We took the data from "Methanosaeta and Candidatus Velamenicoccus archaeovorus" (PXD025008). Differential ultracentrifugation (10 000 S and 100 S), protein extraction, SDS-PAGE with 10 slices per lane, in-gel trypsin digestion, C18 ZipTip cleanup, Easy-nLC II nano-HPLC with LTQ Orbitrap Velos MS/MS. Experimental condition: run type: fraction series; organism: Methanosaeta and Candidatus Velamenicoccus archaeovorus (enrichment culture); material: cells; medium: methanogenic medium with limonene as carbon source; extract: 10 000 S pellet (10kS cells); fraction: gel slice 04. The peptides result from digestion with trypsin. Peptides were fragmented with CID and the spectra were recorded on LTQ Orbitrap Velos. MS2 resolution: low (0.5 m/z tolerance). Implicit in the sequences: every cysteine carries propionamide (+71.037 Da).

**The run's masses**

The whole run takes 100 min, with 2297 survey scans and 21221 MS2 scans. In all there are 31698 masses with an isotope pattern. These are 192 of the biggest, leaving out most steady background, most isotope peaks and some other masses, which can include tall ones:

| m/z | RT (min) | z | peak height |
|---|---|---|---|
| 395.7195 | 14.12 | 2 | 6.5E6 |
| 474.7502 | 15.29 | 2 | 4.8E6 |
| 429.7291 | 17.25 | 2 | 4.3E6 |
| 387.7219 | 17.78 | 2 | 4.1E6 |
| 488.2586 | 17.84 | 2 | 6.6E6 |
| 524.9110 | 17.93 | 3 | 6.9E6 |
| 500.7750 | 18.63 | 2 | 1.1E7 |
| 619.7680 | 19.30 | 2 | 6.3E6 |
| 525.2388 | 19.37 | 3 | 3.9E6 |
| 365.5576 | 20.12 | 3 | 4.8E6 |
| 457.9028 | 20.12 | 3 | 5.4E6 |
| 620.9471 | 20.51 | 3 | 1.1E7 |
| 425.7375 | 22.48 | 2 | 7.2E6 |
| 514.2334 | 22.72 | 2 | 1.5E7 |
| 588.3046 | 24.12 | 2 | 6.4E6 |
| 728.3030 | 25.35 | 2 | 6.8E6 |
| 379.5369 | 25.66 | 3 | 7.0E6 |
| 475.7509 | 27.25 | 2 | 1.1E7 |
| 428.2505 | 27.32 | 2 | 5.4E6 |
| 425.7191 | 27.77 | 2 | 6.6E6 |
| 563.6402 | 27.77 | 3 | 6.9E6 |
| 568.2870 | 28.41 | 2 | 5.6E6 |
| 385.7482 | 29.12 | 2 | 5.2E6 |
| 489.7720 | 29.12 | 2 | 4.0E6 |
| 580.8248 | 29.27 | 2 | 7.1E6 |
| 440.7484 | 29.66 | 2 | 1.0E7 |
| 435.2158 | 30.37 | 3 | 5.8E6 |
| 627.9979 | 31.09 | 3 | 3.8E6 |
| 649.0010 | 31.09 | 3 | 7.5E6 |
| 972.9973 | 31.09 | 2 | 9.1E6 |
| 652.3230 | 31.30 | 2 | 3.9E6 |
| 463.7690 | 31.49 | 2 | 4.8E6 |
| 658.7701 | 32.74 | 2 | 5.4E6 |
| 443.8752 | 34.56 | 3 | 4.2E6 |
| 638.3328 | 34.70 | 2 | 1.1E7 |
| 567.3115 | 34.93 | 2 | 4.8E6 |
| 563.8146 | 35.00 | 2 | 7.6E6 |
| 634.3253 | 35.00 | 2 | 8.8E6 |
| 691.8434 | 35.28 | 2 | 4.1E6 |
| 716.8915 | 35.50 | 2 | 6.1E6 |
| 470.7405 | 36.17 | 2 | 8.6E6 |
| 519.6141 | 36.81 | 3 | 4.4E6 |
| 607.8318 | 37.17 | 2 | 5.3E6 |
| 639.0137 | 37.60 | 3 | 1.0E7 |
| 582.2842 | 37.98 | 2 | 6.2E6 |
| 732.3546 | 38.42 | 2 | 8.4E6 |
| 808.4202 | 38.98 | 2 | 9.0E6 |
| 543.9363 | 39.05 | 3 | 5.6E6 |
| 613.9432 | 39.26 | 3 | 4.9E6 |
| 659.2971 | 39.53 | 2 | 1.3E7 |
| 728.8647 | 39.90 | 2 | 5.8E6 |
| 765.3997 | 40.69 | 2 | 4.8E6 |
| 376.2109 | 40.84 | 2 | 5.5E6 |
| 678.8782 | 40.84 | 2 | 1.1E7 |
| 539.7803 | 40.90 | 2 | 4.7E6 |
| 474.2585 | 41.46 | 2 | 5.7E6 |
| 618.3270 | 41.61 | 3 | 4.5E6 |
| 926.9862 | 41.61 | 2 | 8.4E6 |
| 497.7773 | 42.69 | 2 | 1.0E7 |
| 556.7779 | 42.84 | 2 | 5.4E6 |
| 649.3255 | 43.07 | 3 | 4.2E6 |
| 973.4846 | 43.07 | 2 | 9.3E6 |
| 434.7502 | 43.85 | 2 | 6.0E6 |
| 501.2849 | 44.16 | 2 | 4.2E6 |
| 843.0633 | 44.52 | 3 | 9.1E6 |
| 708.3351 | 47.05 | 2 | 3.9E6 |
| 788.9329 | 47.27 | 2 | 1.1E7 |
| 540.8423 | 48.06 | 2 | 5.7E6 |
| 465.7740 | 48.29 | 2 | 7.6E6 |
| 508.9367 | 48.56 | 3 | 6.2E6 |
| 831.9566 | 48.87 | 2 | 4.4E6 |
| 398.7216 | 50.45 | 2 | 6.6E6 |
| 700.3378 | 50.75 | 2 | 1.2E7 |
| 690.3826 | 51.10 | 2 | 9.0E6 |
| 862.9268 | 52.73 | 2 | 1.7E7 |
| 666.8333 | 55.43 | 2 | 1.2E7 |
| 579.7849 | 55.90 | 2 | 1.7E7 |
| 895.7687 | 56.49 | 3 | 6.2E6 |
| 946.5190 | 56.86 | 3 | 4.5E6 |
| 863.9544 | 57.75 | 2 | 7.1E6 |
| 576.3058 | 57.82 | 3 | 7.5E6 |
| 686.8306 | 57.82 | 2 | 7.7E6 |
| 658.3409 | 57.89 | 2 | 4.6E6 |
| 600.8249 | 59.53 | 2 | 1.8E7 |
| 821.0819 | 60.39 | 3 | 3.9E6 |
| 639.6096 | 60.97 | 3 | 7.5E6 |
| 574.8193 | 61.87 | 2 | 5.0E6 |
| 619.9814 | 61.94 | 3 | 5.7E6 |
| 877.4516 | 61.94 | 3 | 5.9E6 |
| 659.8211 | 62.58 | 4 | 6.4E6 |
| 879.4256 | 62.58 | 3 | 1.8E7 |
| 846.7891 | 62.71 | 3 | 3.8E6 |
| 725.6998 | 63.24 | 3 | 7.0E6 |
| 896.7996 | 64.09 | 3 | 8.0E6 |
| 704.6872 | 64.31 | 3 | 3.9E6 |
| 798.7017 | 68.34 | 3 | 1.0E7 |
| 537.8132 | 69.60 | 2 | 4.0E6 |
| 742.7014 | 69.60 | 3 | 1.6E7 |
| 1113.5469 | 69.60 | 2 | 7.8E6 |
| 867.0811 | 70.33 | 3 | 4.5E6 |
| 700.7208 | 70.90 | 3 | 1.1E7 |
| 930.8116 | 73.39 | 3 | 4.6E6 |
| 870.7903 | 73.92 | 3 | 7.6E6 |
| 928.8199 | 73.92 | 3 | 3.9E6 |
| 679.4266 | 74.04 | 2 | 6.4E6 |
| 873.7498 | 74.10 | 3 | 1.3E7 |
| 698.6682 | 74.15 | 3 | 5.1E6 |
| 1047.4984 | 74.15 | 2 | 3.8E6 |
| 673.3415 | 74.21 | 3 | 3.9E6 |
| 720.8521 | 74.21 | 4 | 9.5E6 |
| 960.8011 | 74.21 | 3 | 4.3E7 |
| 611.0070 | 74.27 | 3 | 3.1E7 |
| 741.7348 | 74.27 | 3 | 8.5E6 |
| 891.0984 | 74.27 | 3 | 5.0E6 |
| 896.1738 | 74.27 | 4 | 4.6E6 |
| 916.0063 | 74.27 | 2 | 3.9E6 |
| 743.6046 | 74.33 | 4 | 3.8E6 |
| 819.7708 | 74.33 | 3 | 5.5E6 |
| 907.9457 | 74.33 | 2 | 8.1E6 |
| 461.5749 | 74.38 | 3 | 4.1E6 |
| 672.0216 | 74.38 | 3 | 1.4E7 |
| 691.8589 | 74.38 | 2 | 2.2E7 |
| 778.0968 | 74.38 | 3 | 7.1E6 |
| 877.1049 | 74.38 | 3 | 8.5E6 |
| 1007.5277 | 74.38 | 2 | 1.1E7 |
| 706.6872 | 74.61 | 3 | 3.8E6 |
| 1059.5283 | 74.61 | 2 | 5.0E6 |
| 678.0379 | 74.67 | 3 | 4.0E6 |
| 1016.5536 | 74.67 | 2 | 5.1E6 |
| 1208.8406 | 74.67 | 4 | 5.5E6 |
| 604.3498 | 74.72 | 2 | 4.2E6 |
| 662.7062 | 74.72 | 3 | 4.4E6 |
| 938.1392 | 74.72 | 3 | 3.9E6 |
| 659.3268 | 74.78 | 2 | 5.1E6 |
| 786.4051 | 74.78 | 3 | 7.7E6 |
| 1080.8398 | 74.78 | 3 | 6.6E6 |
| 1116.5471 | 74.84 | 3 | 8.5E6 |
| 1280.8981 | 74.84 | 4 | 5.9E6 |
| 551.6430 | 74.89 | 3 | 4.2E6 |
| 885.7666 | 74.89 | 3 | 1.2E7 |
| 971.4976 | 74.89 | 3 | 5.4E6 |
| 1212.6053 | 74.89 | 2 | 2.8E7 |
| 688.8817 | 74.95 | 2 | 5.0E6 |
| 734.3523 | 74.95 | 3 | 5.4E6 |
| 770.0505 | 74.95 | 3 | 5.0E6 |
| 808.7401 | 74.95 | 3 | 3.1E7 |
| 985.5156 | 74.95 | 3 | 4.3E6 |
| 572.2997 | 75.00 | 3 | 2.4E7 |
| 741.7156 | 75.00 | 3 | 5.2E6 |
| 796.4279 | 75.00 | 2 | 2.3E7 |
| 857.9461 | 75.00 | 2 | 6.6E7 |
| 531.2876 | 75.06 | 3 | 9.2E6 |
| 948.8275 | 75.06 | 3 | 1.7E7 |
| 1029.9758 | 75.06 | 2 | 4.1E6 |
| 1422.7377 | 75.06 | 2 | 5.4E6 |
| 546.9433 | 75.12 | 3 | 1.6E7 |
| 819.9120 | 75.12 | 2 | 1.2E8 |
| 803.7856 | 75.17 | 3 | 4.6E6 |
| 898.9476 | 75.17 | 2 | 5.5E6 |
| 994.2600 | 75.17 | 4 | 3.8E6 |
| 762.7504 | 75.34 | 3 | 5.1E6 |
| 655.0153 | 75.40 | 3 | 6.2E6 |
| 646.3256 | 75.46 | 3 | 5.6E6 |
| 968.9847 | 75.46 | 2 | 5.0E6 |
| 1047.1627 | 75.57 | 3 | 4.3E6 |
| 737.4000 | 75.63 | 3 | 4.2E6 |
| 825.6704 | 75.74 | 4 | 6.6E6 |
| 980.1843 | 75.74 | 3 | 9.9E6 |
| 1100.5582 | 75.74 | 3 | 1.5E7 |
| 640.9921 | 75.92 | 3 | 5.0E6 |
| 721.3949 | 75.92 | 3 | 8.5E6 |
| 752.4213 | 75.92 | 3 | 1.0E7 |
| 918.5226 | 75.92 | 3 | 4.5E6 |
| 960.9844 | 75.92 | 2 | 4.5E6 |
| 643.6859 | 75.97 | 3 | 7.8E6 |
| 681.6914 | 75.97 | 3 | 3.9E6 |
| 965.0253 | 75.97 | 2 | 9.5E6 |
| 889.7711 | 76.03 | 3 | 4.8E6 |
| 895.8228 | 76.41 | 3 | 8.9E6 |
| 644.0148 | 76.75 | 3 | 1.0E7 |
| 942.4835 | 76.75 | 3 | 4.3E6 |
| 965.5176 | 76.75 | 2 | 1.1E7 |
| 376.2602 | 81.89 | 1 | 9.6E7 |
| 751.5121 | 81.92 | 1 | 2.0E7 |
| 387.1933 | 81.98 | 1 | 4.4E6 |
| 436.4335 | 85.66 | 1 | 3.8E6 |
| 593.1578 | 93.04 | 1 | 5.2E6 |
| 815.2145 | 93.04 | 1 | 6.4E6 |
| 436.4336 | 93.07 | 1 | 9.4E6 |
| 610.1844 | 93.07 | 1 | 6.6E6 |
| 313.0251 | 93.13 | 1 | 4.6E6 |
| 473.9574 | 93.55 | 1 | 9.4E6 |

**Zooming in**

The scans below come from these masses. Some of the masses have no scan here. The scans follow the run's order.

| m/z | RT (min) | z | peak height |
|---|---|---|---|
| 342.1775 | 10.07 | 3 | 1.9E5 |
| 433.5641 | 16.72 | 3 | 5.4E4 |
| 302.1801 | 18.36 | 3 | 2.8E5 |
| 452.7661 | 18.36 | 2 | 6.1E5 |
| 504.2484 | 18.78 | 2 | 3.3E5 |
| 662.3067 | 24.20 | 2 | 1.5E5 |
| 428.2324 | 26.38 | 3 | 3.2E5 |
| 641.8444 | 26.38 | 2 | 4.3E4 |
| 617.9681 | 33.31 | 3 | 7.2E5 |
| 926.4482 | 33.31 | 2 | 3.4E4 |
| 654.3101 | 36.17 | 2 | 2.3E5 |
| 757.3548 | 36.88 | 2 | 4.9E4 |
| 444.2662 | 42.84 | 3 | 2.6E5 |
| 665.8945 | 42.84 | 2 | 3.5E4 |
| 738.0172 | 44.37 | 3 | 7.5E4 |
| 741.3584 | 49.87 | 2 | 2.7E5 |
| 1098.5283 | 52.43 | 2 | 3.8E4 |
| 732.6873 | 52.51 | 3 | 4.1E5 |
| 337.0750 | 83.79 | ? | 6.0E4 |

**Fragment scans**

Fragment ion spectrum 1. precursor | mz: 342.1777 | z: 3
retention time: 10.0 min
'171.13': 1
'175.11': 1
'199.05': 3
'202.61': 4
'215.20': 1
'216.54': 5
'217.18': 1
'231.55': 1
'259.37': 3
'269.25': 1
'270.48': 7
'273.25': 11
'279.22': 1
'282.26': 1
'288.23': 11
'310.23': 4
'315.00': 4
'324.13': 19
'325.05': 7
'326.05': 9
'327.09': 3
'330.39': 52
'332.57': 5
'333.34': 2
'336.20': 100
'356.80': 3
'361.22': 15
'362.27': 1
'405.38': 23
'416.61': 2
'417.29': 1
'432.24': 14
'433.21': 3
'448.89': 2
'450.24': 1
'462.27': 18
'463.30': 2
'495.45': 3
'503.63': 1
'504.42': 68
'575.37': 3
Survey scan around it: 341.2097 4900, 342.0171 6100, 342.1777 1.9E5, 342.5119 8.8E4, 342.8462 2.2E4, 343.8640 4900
Peak annotations: 199.05: b2-NH3, 273.25: b5-H2O++, 288.23: y5++, 324.13: b6-H2O++ or b6-NH3++, 336.20: parent-H2O+++, 356.80: y6++, 361.22: y3, 362.27: y3 M+1, 405.38: y7++, 432.24: b4-H2O, 433.21: b4-H2O M+1, 462.27: y4, 463.30: y4 M+1, 575.37: y5
Proposed sequence: QSPHITGER
ID confidence: almost certain, 99%

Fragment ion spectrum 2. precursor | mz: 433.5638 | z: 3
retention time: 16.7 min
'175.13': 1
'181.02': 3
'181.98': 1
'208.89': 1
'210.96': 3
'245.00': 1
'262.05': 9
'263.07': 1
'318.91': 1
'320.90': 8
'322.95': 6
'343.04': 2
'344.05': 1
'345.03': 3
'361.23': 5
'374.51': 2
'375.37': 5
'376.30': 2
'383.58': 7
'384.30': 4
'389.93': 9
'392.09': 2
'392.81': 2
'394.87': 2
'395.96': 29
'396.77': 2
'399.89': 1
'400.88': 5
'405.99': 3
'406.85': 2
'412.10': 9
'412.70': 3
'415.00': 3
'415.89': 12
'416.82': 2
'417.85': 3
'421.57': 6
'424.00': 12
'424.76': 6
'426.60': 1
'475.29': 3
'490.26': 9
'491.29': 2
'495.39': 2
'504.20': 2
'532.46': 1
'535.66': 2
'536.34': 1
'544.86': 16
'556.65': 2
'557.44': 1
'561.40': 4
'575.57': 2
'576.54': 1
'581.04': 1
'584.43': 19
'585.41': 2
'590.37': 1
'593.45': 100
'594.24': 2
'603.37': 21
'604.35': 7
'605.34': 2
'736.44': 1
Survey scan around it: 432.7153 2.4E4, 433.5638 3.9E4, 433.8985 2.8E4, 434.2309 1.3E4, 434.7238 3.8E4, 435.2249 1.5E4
Peak annotations: 395.96: y10+++, 412.70: b7++, 475.29: y4, 495.39: y8++, 544.86: y9++, 584.43: y10-H2O++, 593.45: y10++
Proposed sequence: IPVHM[Oxidation]TETINK
ID confidence: almost certain, 99%

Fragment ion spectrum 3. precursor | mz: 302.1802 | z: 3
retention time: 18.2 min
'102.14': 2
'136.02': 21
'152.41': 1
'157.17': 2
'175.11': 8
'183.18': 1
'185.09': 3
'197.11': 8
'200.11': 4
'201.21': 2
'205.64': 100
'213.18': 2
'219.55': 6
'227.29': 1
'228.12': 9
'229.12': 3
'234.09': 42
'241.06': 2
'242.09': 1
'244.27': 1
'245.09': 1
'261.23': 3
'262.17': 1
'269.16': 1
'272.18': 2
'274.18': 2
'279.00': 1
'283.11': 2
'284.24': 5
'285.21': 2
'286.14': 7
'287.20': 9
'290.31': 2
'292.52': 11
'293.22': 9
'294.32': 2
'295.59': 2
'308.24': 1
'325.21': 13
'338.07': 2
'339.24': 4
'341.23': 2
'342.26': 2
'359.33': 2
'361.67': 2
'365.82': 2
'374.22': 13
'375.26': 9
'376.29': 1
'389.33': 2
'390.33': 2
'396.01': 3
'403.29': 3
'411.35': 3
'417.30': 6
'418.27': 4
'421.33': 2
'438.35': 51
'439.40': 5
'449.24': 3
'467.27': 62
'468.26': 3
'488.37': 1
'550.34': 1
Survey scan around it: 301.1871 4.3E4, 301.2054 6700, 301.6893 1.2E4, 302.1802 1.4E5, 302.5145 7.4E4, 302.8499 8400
Peak annotations: 136.02: imm(Y), 175.11: y1, 228.12: b2, 234.09: y3++, 286.14: y2-H2O, 287.20: y2-NH3, 292.52: b5-H2O++ or b5-NH3++, 325.21: b3, 339.24: y5++, 365.82: b6++, 438.35: b4, 439.40: b4 M+1, 449.24: y3-H2O, 467.27: y3, 468.26: y3 M+1
Proposed sequence: KVPIYER
ID confidence: almost certain, 99%

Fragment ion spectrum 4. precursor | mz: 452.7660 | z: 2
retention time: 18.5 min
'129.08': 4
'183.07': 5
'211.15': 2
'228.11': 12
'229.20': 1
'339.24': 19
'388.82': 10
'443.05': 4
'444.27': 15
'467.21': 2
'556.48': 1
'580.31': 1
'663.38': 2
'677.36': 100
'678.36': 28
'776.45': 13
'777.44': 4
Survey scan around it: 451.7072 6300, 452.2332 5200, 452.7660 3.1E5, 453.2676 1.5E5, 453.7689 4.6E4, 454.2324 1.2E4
The same neutral mass as scan 3, in a different charge state and at about the same time. The peaks in common include that scan's b2, y3 and y5++.
Peak annotations: 211.15: b2-NH3, 228.11: b2, 339.24: y5++, 388.82: y6++, 467.21: y3, 580.31: y4, 677.36: y5, 678.36: y5 M+1, 776.45: y6, 777.44: y6 M+1
Proposed sequence: KVPIYER
ID confidence: almost certain, 99%

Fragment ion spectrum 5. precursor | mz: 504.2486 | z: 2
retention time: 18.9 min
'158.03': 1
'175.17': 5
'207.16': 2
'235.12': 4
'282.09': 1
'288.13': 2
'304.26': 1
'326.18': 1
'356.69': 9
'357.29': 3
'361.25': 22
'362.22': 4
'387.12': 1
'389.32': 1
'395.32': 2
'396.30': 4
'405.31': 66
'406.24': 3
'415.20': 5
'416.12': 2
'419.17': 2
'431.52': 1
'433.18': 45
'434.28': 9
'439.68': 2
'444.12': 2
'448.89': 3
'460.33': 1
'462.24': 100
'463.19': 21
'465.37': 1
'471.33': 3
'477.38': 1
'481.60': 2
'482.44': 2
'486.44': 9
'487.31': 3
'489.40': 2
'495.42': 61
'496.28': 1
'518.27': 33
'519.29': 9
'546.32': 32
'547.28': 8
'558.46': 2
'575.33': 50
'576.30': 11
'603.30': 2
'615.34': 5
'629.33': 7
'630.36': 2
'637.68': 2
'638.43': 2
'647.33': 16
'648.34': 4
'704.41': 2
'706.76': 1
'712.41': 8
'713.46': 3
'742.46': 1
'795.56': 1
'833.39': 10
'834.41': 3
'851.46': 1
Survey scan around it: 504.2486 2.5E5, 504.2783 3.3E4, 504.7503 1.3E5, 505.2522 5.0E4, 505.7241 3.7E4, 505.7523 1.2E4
Against scan 1, this peptide measures about 17.03 Da lighter. The peaks in common include scan 1's y3, y4, y5, y6++ and y7++.
Peak annotations: 175.17: y1, 356.69: y6++, 361.25: y3, 362.22: y3 M+1, 405.31: y7++, 415.20: b4-H2O, 433.18: b4, 434.28: b4 M+1, 448.89: y8++, 462.24: y4, 463.19: y4 M+1, 495.42: parent-H2O++, 546.32: b5, 547.28: b5 M+1, 575.33: y5, 576.30: y5 M+1, 629.33: b6-H2O, 647.33: b6, 648.34: b6 M+1, 712.41: y6, 713.46: y6 M+1, 833.39: b8, 834.41: b8 M+1
Proposed sequence: [Gln->pyro-Glu]-QSPHITGER
ID confidence: almost certain, 99%

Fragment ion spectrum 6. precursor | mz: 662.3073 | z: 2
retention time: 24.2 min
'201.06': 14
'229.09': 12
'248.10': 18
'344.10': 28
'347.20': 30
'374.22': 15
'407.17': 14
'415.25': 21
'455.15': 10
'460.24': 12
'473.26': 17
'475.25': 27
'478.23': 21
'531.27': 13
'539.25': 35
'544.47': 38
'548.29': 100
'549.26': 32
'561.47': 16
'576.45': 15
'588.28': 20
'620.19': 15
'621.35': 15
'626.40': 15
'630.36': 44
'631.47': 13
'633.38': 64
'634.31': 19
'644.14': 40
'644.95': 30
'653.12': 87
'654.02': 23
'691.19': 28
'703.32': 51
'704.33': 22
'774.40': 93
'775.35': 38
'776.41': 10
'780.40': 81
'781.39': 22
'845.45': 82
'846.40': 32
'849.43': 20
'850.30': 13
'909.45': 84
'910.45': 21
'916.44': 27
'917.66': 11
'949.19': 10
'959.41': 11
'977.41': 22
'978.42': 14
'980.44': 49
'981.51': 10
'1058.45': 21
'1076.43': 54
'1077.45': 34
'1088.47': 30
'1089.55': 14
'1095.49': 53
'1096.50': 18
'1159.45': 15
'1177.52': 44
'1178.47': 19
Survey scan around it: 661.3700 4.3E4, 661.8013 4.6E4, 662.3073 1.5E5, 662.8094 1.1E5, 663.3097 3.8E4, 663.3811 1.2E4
Peak annotations: 201.06: a2, 229.09: b2, 248.10: y2, 344.10: b3, 347.20: y3, 415.25: b4, 455.15: y8++, 475.25: y4, 548.29: y10++, 576.45: y5, 633.38: y6, 634.31: y6 M+1, 653.12: parent-H2O++, 691.19: b6, 780.40: y7, 781.39: y7 M+1, 849.43: b8, 850.30: b8 M+1, 909.45: y8, 910.45: y8 M+1, 959.41: b9-H2O, 977.41: b9, 978.42: b9 M+1, 980.44: y9, 981.51: y9 M+1, 1058.45: b10-H2O, 1076.43: b10, 1077.45: b10 M+1, 1095.49: y10, 1096.50: y10 M+1, 1159.45: b11-H2O, 1177.52: b11, 1178.47: b11 M+1
Proposed sequence: DLDAEM[Oxidation]GTQVTK
ID confidence: almost certain, 99%

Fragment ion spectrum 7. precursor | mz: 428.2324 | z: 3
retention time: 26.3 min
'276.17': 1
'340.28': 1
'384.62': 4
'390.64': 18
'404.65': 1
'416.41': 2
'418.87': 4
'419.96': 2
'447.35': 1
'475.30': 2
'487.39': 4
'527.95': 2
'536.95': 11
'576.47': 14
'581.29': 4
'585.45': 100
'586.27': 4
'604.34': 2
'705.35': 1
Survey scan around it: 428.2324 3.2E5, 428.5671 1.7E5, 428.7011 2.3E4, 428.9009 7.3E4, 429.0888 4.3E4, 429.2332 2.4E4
Relative to scan 2, this peptide measures about 15.99 Da lighter. The peaks in common include scan 2's y4. Shifted by that mass, divided by the ion's charge: scan 2's y8++ to 487.39, y9++ to 536.95, y10++ to 585.45, y10+++ to 390.64.
Peak annotations: 390.64: y10+++, 418.87: y7++, 475.30: y4, 487.39: y8++, 536.95: y9++, 576.47: y10-H2O++, 585.45: y10++, 604.34: y5, 705.35: y6
Proposed sequence: IPVHMTETINK
ID confidence: almost certain, 99%

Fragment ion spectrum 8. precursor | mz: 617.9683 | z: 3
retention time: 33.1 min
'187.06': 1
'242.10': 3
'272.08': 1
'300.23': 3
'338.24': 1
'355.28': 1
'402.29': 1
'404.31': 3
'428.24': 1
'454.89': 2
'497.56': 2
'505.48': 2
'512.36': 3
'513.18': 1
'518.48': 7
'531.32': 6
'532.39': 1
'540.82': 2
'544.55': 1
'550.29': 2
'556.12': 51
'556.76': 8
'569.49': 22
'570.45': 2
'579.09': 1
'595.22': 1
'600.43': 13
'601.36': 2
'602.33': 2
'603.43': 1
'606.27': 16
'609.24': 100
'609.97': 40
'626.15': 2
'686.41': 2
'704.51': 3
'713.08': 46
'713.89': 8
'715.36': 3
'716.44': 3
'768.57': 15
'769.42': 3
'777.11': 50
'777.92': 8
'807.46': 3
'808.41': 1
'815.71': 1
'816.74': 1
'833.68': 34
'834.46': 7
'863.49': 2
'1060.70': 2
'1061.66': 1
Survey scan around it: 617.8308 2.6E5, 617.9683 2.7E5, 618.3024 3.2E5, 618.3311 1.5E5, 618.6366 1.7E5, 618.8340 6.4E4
Peak annotations: 300.23: b3, 404.31: y6++, 454.89: y7++, 505.48: y8++, 518.48: y13+++, 540.82: y9++, 556.12: y14+++, 569.49: y10++, 602.33: b5, 603.43: b5 M+1, 626.15: y11++, 713.08: y12++, 715.36: b6, 777.11: y13++, 807.46: y6, 808.41: y6 M+1, 833.68: y14++
Proposed sequence: GEIQCIGATTPDEYRK
ID confidence: almost certain, 99%

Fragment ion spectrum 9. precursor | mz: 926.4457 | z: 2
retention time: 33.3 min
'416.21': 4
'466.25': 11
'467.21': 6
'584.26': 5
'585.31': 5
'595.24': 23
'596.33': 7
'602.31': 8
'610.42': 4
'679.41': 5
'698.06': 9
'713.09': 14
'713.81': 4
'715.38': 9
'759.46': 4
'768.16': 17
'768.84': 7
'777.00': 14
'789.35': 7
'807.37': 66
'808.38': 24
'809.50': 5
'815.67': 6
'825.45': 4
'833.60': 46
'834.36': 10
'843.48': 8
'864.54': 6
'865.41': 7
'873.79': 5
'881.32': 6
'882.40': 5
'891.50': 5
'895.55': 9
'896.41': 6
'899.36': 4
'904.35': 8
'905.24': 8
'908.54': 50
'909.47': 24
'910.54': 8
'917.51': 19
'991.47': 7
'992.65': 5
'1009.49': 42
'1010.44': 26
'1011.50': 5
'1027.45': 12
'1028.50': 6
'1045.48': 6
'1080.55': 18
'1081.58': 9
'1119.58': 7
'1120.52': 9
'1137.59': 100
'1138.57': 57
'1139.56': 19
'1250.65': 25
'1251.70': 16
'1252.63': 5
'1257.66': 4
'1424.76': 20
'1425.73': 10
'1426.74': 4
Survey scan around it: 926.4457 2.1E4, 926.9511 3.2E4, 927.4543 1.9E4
The same neutral mass as scan 8, in a different charge state and at about the same time. Shared peaks include that scan's b5, b6, y6, y12++, y13++ and y14++.
Peak annotations: 466.25: y3, 584.26: b5-H2O, 585.31: b5-NH3, 595.24: y4, 596.33: y4 M+1, 602.31: b5, 713.09: y12++, 715.38: b6, 777.00: y13++, 789.35: y6-H2O, 807.37: y6, 808.38: y6 M+1, 825.45: b8-H2O, 833.60: y14++, 843.48: b8, 891.50: y7-NH3, 908.54: y7, 909.47: y7 M+1, 917.51: parent-H2O++, 991.47: y8-H2O, 992.65: y8-H2O M+1, 1009.49: y8, 1010.44: y8 M+1, 1027.45: b10-H2O, 1045.48: b10, 1080.55: y9, 1081.58: y9 M+1, 1119.58: y10-H2O, 1120.52: y10-NH3, 1137.59: y10, 1138.57: y10 M+1, 1250.65: y11, 1251.70: y11 M+1, 1257.66: b12, 1424.76: y12, 1425.73: y12 M+1
Proposed sequence: GEIQCIGATTPDEYRK
ID confidence: almost certain, 99%

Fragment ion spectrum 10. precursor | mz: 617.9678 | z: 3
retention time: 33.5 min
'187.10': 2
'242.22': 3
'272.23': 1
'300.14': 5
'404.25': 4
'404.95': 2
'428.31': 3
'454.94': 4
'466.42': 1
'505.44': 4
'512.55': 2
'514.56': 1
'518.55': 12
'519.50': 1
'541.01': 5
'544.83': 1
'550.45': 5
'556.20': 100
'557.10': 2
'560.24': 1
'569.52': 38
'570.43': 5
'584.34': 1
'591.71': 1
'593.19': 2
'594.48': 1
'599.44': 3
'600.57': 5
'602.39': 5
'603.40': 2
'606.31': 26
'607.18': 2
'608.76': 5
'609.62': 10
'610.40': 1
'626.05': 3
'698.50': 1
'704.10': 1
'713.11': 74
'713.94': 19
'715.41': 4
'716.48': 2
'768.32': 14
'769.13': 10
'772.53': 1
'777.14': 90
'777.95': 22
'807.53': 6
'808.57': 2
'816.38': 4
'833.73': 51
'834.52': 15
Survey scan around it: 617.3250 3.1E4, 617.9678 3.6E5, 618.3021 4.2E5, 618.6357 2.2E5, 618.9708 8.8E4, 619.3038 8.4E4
The same precursor as scan 8 and at about the same time. Shared peaks include that scan's y9++, y10++, y11++, y12++, y13++, y13+++, y14++ and y14+++.
Peak annotations: 300.14: b3, 404.25: y6++, 428.31: b4, 454.94: y7++, 505.44: y8++, 518.55: y13+++, 541.01: y9++, 556.20: y14+++, 569.52: y10++, 602.39: b5, 603.40: b5 M+1, 626.05: y11++, 713.11: y12++, 715.41: b6, 716.48: b6 M+1, 768.32: y13-H2O++ or y13-NH3++, 777.14: y13++, 807.53: y6, 808.57: y6 M+1, 833.73: y14++
Proposed sequence: GEIQCIGATTPDEYRK
ID confidence: almost certain, 99%

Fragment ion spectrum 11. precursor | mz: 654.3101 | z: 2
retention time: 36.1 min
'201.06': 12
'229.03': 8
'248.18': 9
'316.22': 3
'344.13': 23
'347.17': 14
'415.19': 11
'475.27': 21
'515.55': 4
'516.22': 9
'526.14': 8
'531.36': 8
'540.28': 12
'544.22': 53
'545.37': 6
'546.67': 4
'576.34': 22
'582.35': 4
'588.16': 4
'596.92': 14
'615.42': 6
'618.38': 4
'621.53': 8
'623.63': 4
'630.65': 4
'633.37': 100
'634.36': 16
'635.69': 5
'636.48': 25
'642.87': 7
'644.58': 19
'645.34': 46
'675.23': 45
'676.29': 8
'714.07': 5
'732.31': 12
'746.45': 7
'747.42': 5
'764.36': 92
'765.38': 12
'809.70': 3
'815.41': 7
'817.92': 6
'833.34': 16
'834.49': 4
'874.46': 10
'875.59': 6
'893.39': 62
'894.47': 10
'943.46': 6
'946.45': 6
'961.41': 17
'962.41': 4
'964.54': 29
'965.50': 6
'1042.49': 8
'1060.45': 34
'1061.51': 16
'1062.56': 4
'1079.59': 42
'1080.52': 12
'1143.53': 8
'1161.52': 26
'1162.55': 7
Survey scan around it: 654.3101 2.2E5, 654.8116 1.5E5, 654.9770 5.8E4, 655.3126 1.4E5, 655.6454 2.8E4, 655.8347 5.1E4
Relative to scan 6, the neutral mass is about 15.99 Da lighter. The peaks in common include scan 6's b2, b3, b4, y2, y3, y4, y5 and y6. Shifted by that mass: that scan's b6 to 675.23, b8 to 833.34, b9 to 961.41, b10 to 1060.45, b11 to 1161.52.
Peak annotations: 201.06: a2, 229.03: b2, 248.18: y2, 316.22: a3, 344.13: b3, 347.17: y3, 415.19: b4, 475.27: y4, 516.22: a5, 526.14: b5-H2O, 531.36: y10-H2O++, 540.28: y10++, 544.22: b5, 545.37: b5 M+1, 576.34: y5, 596.92: y11++, 615.42: y6-H2O, 633.37: y6, 634.36: y6 M+1, 645.34: parent-H2O++, 675.23: b6, 676.29: b6 M+1, 732.31: b7, 746.45: y7-H2O, 764.36: y7, 765.38: y7 M+1, 815.41: b8-H2O, 833.34: b8, 834.49: b8 M+1, 893.39: y8, 894.47: y8 M+1, 943.46: b9-H2O, 946.45: y9-H2O, 961.41: b9, 962.41: b9 M+1, 964.54: y9, 965.50: y9 M+1, 1042.49: b10-H2O, 1060.45: b10, 1079.59: y10, 1080.52: y10 M+1, 1143.53: b11-H2O, 1161.52: b11, 1162.55: b11 M+1
Proposed sequence: DLDAEMGTQVTK
ID confidence: almost certain, 99%

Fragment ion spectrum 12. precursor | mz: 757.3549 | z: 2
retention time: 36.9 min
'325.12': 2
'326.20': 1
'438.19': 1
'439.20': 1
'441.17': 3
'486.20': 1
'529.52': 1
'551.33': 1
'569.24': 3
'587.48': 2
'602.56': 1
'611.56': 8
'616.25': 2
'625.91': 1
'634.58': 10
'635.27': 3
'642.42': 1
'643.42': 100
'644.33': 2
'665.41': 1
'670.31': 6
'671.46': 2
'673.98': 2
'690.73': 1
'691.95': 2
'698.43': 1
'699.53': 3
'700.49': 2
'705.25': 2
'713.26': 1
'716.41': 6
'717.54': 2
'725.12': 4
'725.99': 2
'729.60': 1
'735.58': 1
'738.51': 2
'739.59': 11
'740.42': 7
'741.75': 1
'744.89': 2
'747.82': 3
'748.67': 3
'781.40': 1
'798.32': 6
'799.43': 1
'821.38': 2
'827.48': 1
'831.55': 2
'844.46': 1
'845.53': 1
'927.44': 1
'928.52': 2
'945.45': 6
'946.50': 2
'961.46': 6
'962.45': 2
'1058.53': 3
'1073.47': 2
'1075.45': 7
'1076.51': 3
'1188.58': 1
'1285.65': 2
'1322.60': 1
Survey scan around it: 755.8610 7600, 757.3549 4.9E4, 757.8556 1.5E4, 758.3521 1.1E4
Peak annotations: 441.17: y3, 569.24: y4, 634.58: y10-H2O++, 643.42: y10++, 670.31: y5, 671.46: y5 M+1, 716.41: b6, 717.54: b6 M+1, 798.32: y6, 799.43: y6 M+1, 945.45: b8, 946.50: b8 M+1, 961.46: y7, 962.45: y7 M+1, 1058.53: y8-NH3, 1075.45: y8, 1076.51: y8 M+1
Proposed sequence: DLPLNYQTQM[Oxidation]M[Oxidation]K
ID confidence: almost certain, 99%

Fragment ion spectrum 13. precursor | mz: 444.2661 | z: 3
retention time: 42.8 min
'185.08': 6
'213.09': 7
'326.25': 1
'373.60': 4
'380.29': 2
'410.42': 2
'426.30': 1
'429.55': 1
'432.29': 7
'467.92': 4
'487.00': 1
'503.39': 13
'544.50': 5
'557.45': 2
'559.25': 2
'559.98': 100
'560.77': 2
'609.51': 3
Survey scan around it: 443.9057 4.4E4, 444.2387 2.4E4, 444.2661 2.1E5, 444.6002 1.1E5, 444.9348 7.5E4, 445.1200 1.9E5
Peak annotations: 185.08: a2, 213.09: b2, 326.25: b3, 467.92: y8++, 503.39: y9++, 559.98: y10++, 609.51: y11++
Proposed sequence: LVIADGNVVFKR
ID confidence: highly likely, 90%

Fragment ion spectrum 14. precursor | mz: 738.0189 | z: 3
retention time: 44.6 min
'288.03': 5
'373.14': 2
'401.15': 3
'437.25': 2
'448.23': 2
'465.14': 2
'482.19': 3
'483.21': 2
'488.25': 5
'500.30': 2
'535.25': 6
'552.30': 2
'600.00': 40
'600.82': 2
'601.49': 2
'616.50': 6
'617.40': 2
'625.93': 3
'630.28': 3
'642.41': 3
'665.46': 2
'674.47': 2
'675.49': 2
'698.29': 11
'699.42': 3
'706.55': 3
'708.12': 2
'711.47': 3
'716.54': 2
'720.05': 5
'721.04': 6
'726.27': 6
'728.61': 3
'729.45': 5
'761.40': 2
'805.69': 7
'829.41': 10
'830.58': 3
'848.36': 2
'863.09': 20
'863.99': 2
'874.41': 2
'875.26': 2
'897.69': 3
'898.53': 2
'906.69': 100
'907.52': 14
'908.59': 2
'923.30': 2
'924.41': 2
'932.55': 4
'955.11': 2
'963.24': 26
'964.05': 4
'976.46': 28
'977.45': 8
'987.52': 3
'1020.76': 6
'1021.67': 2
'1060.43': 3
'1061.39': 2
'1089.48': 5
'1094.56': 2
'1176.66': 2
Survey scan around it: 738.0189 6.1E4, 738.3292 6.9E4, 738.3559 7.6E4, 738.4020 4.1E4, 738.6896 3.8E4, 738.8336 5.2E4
Peak annotations: 288.03: b3, 401.15: b4, 488.25: b5, 535.25: y4-NH3, 625.93: y10++, 675.49: y11++, 698.29: b7-H2O, 699.42: b7-H2O M+1, 863.09: y14++, 906.69: y15++, 963.24: y16++
Proposed sequence: DGDISDIM[Oxidation]VNNKDQVYIEK
ID confidence: almost certain, 99%

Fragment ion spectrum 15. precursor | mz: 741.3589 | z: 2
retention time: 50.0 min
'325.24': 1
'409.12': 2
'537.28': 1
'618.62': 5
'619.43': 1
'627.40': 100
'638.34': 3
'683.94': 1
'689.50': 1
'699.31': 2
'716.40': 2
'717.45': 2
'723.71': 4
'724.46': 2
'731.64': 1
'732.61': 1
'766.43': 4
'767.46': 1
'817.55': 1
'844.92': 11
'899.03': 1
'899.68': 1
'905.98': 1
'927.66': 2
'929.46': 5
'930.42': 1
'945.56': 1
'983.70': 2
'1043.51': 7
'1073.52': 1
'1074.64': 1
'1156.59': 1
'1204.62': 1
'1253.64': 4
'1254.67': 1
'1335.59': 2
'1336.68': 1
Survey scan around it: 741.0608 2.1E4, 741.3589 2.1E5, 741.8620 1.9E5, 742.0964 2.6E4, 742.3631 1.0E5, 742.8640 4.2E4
Against scan 12, this peptide measures about 31.99 Da lighter. Shared peaks include that scan's b6. Shifted by that mass: that scan's y4 to 537.28, y5 to 638.34, y6 to 766.43, y7 to 929.46, y8 to 1043.51.
Peak annotations: 537.28: y4, 627.40: y10++, 638.34: y5, 716.40: b6, 766.43: y6, 767.46: y6 M+1, 927.66: b8-H2O, 929.46: y7, 930.42: y7 M+1, 1043.51: y8, 1073.52: b9, 1204.62: b10, 1253.64: y10, 1254.67: y10 M+1, 1335.59: b11, 1336.68: b11 M+1
Proposed sequence: DLPLNYQTQMMK
ID confidence: almost certain, 99%

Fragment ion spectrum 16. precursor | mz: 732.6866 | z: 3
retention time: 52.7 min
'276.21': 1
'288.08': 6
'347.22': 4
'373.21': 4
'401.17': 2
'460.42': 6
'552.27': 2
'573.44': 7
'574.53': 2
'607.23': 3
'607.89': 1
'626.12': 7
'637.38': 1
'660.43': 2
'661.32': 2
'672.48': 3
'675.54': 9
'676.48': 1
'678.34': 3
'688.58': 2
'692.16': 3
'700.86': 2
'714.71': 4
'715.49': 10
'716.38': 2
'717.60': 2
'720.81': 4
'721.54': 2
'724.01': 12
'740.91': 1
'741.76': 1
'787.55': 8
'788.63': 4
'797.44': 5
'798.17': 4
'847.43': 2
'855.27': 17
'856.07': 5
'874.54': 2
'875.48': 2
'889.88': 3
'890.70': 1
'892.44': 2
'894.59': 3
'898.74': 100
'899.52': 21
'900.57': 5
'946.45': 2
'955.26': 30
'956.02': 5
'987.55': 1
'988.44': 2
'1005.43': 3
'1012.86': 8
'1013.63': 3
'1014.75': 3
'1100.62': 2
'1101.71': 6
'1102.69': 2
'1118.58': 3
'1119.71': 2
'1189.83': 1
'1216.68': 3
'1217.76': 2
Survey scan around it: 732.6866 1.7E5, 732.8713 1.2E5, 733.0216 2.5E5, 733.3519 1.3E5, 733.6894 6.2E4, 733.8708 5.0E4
Compared with scan 14, the neutral mass is about 16.00 Da lighter. The peaks in common include that scan's b3 and y10++. Moved by the same mass, divided by the ion's charge: that scan's y14++ to 855.27, y15++ to 898.74, y16++ to 955.26.
Peak annotations: 288.08: b3, 626.12: y10++, 675.54: y11++ or y17+++, 797.44: y13++, 847.43: b8, 855.27: y14++, 894.59: y7, 898.74: y15++, 946.45: b9, 955.26: y16++, 1118.58: y9-H2O, 1119.71: y9-H2O M+1
Proposed sequence: DGDISDIMVNNKDQVYIEK
ID confidence: almost certain, 99%

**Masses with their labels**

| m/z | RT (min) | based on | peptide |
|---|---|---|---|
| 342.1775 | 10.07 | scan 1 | QSPHITGER |
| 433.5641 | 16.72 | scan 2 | IPVHM[Oxidation]TETINK |
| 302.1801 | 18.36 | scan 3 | KVPIYER |
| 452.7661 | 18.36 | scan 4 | KVPIYER |
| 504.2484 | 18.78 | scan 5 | [Gln->pyro-Glu]-QSPHITGER |
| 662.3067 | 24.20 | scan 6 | DLDAEM[Oxidation]GTQVTK |
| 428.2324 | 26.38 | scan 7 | IPVHMTETINK |
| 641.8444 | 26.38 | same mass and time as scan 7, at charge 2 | IPVHMTETINK |
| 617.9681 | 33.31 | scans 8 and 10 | GEIQCIGATTPDEYRK |
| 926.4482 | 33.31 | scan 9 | GEIQCIGATTPDEYRK |
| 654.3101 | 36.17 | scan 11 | DLDAEMGTQVTK |
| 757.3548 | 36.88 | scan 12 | DLPLNYQTQM[Oxidation]M[Oxidation]K |
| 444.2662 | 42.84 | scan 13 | LVIADGNVVFKR |
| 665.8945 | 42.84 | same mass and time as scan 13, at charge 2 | LVIADGNVVFKR |
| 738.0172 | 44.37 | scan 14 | DGDISDIM[Oxidation]VNNKDQVYIEK |
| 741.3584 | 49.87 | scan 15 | DLPLNYQTQMMK |
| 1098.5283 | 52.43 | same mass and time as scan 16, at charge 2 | DGDISDIMVNNKDQVYIEK |
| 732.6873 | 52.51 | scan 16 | DGDISDIMVNNKDQVYIEK |
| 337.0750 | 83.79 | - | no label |